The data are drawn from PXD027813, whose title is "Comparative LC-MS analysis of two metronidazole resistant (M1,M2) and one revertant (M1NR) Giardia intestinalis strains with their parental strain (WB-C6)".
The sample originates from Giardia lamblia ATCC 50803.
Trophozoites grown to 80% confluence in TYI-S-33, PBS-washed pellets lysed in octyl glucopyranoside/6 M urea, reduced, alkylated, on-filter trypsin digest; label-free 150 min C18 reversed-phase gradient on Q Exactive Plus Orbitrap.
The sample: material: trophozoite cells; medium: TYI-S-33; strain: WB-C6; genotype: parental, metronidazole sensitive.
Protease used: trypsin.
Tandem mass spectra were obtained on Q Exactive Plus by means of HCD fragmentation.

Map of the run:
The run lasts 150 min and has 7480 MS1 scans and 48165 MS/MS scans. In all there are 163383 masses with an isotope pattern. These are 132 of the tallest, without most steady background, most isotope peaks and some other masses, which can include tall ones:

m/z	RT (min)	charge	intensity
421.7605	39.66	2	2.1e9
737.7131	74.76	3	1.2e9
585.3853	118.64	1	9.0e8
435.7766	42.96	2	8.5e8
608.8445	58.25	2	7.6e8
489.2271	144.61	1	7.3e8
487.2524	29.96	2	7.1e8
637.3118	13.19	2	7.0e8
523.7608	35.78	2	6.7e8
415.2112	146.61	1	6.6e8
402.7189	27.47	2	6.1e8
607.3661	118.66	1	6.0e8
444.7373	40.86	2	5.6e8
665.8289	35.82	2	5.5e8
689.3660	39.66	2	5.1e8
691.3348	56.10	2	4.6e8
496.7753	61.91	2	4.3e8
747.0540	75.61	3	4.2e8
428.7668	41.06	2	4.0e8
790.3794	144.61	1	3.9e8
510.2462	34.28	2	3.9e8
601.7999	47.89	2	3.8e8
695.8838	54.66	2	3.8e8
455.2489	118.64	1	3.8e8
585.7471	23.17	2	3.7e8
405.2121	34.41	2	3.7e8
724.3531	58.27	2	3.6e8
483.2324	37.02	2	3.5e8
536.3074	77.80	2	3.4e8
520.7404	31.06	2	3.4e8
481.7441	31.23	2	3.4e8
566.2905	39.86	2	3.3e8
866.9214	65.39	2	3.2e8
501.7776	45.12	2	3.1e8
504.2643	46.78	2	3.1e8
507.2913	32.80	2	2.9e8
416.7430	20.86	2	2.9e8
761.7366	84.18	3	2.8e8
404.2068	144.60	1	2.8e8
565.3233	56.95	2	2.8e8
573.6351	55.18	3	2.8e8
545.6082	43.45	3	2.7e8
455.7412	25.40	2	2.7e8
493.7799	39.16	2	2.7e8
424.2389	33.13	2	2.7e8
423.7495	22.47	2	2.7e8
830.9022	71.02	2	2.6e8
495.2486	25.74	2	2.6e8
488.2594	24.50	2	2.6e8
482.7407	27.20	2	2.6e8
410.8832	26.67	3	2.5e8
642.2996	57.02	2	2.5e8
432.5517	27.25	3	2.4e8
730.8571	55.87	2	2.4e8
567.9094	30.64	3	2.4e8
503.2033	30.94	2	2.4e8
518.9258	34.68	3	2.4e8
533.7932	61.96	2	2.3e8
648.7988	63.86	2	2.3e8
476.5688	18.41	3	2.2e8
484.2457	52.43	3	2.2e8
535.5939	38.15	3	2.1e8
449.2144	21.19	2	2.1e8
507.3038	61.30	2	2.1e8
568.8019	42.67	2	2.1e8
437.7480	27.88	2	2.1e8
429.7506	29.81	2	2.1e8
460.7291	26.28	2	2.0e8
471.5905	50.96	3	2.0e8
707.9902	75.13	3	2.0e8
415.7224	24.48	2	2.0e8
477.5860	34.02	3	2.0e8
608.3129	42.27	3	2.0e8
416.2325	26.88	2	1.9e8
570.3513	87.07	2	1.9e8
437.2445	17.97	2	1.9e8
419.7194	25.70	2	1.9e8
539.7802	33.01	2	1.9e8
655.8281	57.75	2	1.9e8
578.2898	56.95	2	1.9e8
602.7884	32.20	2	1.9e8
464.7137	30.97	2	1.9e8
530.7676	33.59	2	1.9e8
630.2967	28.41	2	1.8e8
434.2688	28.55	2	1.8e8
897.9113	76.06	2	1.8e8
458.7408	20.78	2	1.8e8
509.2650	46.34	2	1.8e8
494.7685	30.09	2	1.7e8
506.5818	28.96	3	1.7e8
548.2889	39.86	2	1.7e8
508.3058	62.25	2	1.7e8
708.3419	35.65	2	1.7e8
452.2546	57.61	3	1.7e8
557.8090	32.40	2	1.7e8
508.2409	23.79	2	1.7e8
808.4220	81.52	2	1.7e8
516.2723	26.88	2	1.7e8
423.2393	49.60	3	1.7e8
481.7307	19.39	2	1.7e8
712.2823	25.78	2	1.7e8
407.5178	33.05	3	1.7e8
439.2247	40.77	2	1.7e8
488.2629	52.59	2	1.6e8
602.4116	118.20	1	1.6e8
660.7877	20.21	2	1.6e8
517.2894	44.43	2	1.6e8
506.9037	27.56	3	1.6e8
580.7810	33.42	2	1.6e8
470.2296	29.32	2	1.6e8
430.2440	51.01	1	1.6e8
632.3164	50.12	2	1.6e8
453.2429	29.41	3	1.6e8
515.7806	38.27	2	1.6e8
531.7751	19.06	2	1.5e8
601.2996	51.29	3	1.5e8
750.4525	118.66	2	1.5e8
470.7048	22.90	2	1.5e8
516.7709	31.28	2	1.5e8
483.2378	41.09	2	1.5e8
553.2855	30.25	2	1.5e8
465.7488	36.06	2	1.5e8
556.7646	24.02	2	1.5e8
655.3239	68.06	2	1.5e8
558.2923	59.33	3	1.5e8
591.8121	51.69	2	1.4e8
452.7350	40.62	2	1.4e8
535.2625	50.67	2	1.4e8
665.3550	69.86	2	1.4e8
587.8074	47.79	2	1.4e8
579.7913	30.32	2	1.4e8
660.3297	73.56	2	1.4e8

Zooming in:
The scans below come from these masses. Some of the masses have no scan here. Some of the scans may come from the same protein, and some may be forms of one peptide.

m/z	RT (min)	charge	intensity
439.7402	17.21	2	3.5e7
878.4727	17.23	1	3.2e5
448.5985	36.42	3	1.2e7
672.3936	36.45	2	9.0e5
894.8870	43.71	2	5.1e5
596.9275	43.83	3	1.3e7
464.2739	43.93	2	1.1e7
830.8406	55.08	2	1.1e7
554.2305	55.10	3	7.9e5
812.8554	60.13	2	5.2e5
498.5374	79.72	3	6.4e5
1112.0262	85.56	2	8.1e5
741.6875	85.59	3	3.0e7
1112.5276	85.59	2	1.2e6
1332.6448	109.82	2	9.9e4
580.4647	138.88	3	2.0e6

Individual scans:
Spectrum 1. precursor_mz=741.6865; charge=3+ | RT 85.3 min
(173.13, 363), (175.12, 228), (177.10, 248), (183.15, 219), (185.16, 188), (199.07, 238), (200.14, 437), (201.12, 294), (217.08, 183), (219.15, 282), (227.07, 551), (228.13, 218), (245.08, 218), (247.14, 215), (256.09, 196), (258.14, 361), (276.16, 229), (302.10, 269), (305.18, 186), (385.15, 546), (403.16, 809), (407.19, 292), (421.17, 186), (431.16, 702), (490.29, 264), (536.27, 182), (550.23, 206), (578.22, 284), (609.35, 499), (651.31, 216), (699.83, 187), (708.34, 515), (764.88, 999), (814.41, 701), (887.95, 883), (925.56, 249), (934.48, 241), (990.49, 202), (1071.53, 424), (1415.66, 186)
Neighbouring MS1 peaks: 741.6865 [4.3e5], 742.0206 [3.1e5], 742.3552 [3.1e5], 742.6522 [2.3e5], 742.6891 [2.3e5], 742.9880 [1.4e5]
Best candidate: EDGFFVLNTEHDTVETLEK (almost certain)
Protein: pyruvate dehydrogenase (NADP(+)) (GL50803_00114609, E2RTZ1)
Peak identities: 276.16: y2, 490.29: y4, 934.48: y8, 1071.53: y9, 536.27: y9^2, 651.31: y11^2, 1415.66: y12, 708.34: y12^2, 764.88: y13^2, 814.41: y14^2, 887.95: y15^2, 245.08: b2, 302.10: b3, 258.14: y2-H2O, 699.83: y12-NH3^2, 227.07: b2-H2O, 431.16: b4-H2O, 578.22: b5-H2O, 217.08: a2, 173.13: int. TV-CO, 200.14: int. LN-CO, 201.12: int. TV, 219.15: int. FV-CO, 228.13: int. LN, 247.14: int. FV

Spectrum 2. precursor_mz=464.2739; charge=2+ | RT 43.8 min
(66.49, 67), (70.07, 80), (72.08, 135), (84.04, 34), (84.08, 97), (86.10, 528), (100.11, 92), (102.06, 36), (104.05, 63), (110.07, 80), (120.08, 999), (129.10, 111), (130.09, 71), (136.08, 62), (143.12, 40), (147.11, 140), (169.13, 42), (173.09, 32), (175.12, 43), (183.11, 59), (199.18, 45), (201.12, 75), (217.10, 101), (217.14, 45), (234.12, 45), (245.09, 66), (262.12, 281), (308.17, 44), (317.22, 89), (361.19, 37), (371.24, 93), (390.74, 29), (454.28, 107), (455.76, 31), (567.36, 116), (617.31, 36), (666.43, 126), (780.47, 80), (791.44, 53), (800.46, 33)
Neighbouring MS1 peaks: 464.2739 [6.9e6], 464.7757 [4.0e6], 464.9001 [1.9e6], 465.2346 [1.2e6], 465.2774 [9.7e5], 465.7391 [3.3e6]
Best candidate: FNVLHGIK (almost certain)
Protein: pyruvate dehydrogenase (NADP(+)) (GL50803_00114609, E2RTZ1)
Peak identities: 147.11: y1, 317.22: y3, 454.28: y4, 567.36: y5, 666.43: y6, 780.47: y7, 390.74: y7^2, 262.12: b2, 361.19: b3, 129.10: y1-H2O, 130.09: y1-NH3, 245.09: b2-NH3, 234.12: a2, 455.76: prec-NH3^2, 308.17: int. LHG, 72.08: immonium V, 84.08: immonium K-NH3, 86.10: immonium L/I, 110.07: immonium H, 120.08: immonium F

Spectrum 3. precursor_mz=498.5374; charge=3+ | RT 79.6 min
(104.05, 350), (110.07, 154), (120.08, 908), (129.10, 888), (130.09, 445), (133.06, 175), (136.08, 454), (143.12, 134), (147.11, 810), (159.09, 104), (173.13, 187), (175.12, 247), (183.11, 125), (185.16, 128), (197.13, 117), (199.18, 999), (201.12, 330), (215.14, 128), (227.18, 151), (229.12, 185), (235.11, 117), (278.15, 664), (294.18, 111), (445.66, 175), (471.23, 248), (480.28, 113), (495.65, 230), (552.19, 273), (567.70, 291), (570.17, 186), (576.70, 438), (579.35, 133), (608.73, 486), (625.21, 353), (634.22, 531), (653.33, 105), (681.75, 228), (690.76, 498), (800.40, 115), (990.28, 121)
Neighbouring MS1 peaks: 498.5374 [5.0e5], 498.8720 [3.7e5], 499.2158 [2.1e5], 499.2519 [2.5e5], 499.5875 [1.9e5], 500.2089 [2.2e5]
Best candidate: LLDFDVAC[Carbamidomethyl]EDMK with a calcium ion in place of two protons (+37.947 Da) (unlocalised) (highly likely)
Protein: pyruvate dehydrogenase (NADP(+)) (GL50803_00114609, E2RTZ1)
Peak identities: 147.11: y1, 278.15: y2, 445.66: y7^2, 576.70: y9^2, 634.22: y10^2, 690.76: y11^2, 227.18: b2, 129.10: y1-H2O, 130.09: y1-NH3, 567.70: y9-H2O^2, 625.21: y10-H2O^2, 681.75: y11-H2O^2, 199.18: a2, 201.12: int. LD-CO, 229.12: int. LD, 104.05: immonium M, 120.08: immonium F

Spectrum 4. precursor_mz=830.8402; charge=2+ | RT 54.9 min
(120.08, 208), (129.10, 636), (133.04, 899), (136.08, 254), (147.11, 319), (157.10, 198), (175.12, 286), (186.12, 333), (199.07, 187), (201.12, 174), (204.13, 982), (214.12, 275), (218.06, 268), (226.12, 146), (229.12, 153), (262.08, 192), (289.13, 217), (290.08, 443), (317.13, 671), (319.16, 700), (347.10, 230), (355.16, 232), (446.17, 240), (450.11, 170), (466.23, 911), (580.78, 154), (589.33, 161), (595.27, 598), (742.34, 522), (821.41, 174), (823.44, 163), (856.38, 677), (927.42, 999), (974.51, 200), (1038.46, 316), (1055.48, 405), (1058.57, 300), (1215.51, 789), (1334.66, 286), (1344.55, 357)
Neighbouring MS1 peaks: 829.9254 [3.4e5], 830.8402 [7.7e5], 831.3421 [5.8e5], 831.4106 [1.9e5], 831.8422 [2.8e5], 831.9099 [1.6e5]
Best candidate: VGC[Carbamidomethyl]EC[Carbamidomethyl]QANFEFDGK (almost certain)
Protein: pyruvate dehydrogenase (NADP(+)) (GL50803_00114609, E2RTZ1)
Peak identities: 147.11: y1, 204.13: y2, 319.16: y3, 466.23: y4, 595.27: y5, 742.34: y6, 856.38: y7, 927.42: y8, 1055.48: y9, 1215.51: y10, 1344.55: y11, 157.10: b2, 317.13: b3, 446.17: b4, 186.12: y2-H2O, 1038.46: y9-NH3, 129.10: a2, 289.13: a3, 218.06: int. GC[Carbamidomethyl], 262.08: int. C[Carbamidomethyl]E-CO, 290.08: int. C[Carbamidomethyl]E, 347.10: int. GC[Carbamidomethyl]E, 450.11: int. C[Carbamidomethyl]EC[Carbamidomethyl], 120.08: immonium F, 133.04: immonium C(cam)

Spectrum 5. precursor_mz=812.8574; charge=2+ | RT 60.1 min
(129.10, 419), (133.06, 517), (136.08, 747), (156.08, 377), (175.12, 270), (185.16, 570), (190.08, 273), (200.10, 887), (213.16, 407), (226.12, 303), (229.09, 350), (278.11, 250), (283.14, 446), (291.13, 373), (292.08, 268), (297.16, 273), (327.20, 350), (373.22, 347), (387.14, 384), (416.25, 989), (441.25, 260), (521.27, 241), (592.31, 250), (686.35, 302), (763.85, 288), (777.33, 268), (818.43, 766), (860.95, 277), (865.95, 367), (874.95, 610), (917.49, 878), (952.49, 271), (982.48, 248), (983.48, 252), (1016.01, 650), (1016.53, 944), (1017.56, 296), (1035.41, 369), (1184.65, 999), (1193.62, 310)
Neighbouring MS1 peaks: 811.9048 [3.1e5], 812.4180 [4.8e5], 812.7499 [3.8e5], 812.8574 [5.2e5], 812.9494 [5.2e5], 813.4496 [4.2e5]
Best candidate: AQYNIEEAGYVAC[Carbamidomethyl]H (more likely than not)
Protein: pyruvate dehydrogenase (NADP(+)) (GL50803_00114609, E2RTZ1), if the peptide is right
Peak identities: 156.08: y1, 387.14: y3, 777.33: y7, 1035.41: y9, 200.10: b2, 136.08: immonium Y

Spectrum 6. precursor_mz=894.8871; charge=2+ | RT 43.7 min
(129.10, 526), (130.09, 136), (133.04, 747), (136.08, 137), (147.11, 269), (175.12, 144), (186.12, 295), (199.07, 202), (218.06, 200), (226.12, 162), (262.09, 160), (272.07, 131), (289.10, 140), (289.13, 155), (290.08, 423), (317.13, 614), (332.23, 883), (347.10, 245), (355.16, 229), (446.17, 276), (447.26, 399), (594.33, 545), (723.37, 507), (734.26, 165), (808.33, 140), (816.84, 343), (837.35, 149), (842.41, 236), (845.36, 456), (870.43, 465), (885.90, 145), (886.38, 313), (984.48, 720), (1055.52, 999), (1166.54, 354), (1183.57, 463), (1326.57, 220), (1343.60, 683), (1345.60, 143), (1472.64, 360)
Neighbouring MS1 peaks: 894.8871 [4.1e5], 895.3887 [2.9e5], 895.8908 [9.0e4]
Against scan 4, this peptide measures about 128.09 Da heavier. Recurring here: scan 4's b3, b4 and y1. Shifted by that mass: scan 4's y2 to 332.23 (y3 here), y3 to 447.26 (y4 here), y4 to 594.33 (y5 here), y5 to 723.37 (y6 here), y6 to 870.43 (y7 here).
Best candidate: VGC[Carbamidomethyl]EC[Carbamidomethyl]QANFEFDGKK (almost certain)
Protein: pyruvate dehydrogenase (NADP(+)) (GL50803_00114609, E2RTZ1)
Peak identities: 147.11: y1, 332.23: y3, 447.26: y4, 594.33: y5, 723.37: y6, 870.43: y7, 984.48: y8, 1055.52: y9, 1183.57: y10, 1343.60: y11, 1472.64: y12, 816.84: y13^2, 845.36: y14^2, 317.13: b3, 446.17: b4, 734.26: b6, 130.09: y1-NH3, 1166.54: y10-NH3, 1326.57: y11-NH3, 808.33: y13-NH3^2, 129.10: a2, 289.13: a3, 886.38: prec-NH3^2, 186.12: int. GK, 218.06: int. GC[Carbamidomethyl], 262.09: int. C[Carbamidomethyl]E-CO, 272.07: int. C[Carbamidomethyl]E-H2O, 289.10: int. C[Carbamidomethyl]Q, 290.08: int. C[Carbamidomethyl]E, 347.10: int. GC[Carbamidomethyl]E, 133.04: immonium C(cam)

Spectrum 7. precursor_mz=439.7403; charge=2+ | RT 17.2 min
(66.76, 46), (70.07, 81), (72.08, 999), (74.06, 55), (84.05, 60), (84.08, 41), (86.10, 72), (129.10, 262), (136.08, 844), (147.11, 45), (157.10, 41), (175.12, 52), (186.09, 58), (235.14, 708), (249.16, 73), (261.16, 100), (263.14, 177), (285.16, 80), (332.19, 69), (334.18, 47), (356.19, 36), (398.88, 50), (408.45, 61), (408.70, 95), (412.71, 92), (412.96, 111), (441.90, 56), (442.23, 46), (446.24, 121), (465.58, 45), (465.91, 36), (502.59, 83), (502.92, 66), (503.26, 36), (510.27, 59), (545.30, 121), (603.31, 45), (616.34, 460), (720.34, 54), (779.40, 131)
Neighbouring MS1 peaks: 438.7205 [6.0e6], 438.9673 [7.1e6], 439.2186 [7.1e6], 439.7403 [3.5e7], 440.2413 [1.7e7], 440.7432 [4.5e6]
Best candidate: VYAVNANK (almost certain)
Protein: pyruvate dehydrogenase (NADP(+)) (GL50803_00114609, E2RTZ1)
Peak identities: 147.11: y1, 261.16: y2, 332.19: y3, 446.24: y4, 545.30: y5, 616.34: y6, 779.40: y7, 263.14: b2, 334.18: b3, 129.10: y1-H2O, 235.14: a2, 186.09: int. NA, 285.16: int. AVN, 356.19: int. AVNA, 72.08: immonium V, 84.08: immonium K-NH3, 136.08: immonium Y

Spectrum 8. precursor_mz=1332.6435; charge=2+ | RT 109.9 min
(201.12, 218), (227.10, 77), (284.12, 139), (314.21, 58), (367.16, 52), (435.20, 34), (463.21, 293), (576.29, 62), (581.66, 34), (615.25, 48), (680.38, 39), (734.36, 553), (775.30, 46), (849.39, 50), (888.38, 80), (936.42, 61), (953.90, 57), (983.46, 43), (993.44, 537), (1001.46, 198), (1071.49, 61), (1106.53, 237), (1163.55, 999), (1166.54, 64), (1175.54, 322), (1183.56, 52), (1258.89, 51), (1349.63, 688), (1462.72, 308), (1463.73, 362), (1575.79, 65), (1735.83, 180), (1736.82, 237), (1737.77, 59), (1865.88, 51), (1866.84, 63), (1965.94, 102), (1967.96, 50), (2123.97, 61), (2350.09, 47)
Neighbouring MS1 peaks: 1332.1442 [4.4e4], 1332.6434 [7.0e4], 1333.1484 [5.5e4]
Best candidate: SLLPEGTTEC[Carbamidomethyl]ILWGLGSDGTIGAC[Carbamidomethyl]R at M+1 (almost certain)
Protein: pyruvate dehydrogenase (NADP(+)) (GL50803_00114609, E2RTZ1)
Peak identities: 463.21: y4, 576.29: y5, 734.36: y7, 849.39: y8, 936.42: y9, 993.44: y10, 1106.53: y11, 1163.55: y12, 1349.63: y13, 1462.72: y14, 1575.79: y15, 1735.83: y16, 983.46: y18^2, 2123.97: y20, 2350.09: y22, 1175.54: y22^2, 201.12: b2, 314.21: b3, 1166.54: y22-H2O^2, 1183.56: b11-H2O, 227.10: int. PE, 284.12: int. PEG, 1463.73: y14 isotope, 1736.82: y16 isotope

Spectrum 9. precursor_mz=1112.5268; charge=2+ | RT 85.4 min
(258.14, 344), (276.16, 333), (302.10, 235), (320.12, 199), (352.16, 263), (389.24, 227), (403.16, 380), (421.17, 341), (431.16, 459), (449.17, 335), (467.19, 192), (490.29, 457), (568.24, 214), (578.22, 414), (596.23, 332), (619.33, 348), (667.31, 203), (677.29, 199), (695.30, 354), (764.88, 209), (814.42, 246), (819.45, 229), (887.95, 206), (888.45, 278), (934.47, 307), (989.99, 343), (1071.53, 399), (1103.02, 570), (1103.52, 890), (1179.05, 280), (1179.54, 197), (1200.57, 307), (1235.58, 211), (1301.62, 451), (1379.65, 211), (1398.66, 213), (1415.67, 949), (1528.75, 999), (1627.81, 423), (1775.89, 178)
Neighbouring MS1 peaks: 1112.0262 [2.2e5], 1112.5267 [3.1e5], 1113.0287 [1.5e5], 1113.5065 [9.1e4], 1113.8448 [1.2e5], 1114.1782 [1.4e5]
Best candidate: EDGFFVLNTEHDTVETLEK at M+1 (almost certain)
Protein: pyruvate dehydrogenase (NADP(+)) (GL50803_00114609, E2RTZ1)
Peak identities: 276.16: y2, 389.24: y3, 490.29: y4, 619.33: y5, 819.45: y7, 934.47: y8, 1071.53: y9, 1200.57: y10, 1301.62: y11, 1415.67: y12, 1528.75: y13, 764.88: y13^2, 1627.81: y14, 814.42: y14^2, 887.95: y15^2, 989.99: y17^2, 302.10: b3, 449.17: b4, 596.23: b5, 695.30: b6, 258.14: y2-H2O, 431.16: b4-H2O, 578.22: b5-H2O, 677.29: b6-H2O, 421.17: a4, 568.24: a5, 667.31: a6, 1103.02: prec-H2O^2, 1103.52: prec-NH3^2, 320.12: int. DGF, 352.16: int. GFF, 467.19: int. DGFF, 888.45: y15^2 isotope

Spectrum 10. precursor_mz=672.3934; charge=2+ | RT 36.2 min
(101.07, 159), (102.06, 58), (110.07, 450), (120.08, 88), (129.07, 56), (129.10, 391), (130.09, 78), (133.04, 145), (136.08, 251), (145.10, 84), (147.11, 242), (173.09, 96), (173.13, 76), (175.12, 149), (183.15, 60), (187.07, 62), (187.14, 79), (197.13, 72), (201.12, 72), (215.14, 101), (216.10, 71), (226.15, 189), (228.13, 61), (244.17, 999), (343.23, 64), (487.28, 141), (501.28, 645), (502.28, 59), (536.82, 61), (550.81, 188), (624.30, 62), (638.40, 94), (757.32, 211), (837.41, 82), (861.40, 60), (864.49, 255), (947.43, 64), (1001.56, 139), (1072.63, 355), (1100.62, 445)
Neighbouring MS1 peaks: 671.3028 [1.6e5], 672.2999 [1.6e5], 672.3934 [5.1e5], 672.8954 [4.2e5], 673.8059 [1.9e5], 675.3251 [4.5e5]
Best candidate: SLRPALPEHVPK (almost certain)
Protein: pyruvate dehydrogenase (NADP(+)) (GL50803_00114609, E2RTZ1)
Peak identities: 147.11: y1, 244.17: y2, 343.23: y3, 201.12: b2, 638.40: b6, 864.49: b8, 1001.56: b9, 501.28: b9^2, 1100.62: b10, 550.81: b10^2, 129.10: y1-H2O, 130.09: y1-NH3, 226.15: y2-H2O, 173.13: a2, 1072.63: a10, 197.13: int. VP, 102.06: immonium E, 110.07: immonium H

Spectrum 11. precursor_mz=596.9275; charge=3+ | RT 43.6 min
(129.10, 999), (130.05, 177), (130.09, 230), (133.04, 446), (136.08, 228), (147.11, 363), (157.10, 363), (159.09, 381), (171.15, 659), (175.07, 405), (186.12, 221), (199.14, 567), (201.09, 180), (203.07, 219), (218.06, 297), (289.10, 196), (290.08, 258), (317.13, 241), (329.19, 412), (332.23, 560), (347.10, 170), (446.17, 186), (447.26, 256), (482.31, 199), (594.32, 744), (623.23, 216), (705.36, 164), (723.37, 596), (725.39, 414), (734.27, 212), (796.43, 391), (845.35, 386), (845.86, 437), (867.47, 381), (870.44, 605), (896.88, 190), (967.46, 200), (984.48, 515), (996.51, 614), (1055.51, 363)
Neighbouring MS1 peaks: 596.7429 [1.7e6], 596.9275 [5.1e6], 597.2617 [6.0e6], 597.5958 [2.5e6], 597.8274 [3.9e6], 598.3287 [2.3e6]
Same neutral mass as scan 6, in a different charge state and at about the same time. The peaks in common include that scan's y3, y4, y5, y6, y7, y8, y9 and y14^2.
Best candidate: VGC[Carbamidomethyl]EC[Carbamidomethyl]QANFEFDGKK (almost certain)
Protein: pyruvate dehydrogenase (NADP(+)) (GL50803_00114609, E2RTZ1)
Peak identities: 147.11: y1, 332.23: y3, 447.26: y4, 594.32: y5, 723.37: y6, 870.44: y7, 984.48: y8, 1055.51: y9, 845.35: y14^2, 157.10: b2, 317.13: b3, 446.17: b4, 734.27: b6, 130.09: y1-NH3, 705.36: y6-H2O, 967.46: y8-NH3, 129.10: a2, 186.12: int. GK, 218.06: int. GC[Carbamidomethyl], 289.10: int. C[Carbamidomethyl]Q, 290.08: int. C[Carbamidomethyl]E, 347.10: int. GC[Carbamidomethyl]E, 133.04: immonium C(cam), 845.86: y14^2 isotope

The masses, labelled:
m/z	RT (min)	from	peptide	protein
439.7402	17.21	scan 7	VYAVNANK	pyruvate dehydrogenase (NADP(+)) (E2RTZ1)
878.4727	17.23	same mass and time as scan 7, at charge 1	VYAVNANK	pyruvate dehydrogenase (NADP(+)) (E2RTZ1)
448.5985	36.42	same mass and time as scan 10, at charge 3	SLRPALPEHVPK	pyruvate dehydrogenase (NADP(+)) (E2RTZ1)
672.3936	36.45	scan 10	SLRPALPEHVPK	pyruvate dehydrogenase (NADP(+)) (E2RTZ1)
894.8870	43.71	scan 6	VGC[Carbamidomethyl]EC[Carbamidomethyl]QANFEFDGKK	pyruvate dehydrogenase (NADP(+)) (E2RTZ1)
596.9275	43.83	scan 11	VGC[Carbamidomethyl]EC[Carbamidomethyl]QANFEFDGKK	pyruvate dehydrogenase (NADP(+)) (E2RTZ1)
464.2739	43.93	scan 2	FNVLHGIK	pyruvate dehydrogenase (NADP(+)) (E2RTZ1)
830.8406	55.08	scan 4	VGC[Carbamidomethyl]EC[Carbamidomethyl]QANFEFDGK	pyruvate dehydrogenase (NADP(+)) (E2RTZ1)
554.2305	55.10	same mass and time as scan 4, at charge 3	VGC[Carbamidomethyl]EC[Carbamidomethyl]QANFEFDGK	pyruvate dehydrogenase (NADP(+)) (E2RTZ1)
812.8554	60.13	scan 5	AQYNIEEAGYVAC[Carbamidomethyl]H (uncertain)	pyruvate dehydrogenase (NADP(+)) (E2RTZ1), if the peptide is right
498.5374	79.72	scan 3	LLDFDVAC[Carbamidomethyl]EDMK with a calcium ion in place of two protons (+37.947 Da); the site is not settled	pyruvate dehydrogenase (NADP(+)) (E2RTZ1)
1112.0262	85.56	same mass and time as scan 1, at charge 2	EDGFFVLNTEHDTVETLEK	pyruvate dehydrogenase (NADP(+)) (E2RTZ1)
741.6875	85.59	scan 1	EDGFFVLNTEHDTVETLEK	pyruvate dehydrogenase (NADP(+)) (E2RTZ1)
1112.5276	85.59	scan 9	EDGFFVLNTEHDTVETLEK at M+1	pyruvate dehydrogenase (NADP(+)) (E2RTZ1)
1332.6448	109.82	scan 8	SLLPEGTTEC[Carbamidomethyl]ILWGLGSDGTIGAC[Carbamidomethyl]R at M+1	pyruvate dehydrogenase (NADP(+)) (E2RTZ1)
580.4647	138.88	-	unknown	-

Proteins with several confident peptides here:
- Scans 1, 2, 3, 4, 6, 7, 8, 9, 10 and 11: 8 peptides of pyruvate dehydrogenase (NADP(+)) (GL50803_00114609, E2RTZ1). These scans cover residues 422-458, 468-482, 521-547, 564-571 and 598-609 of its 1253 residues. Scan 5 may belong here too.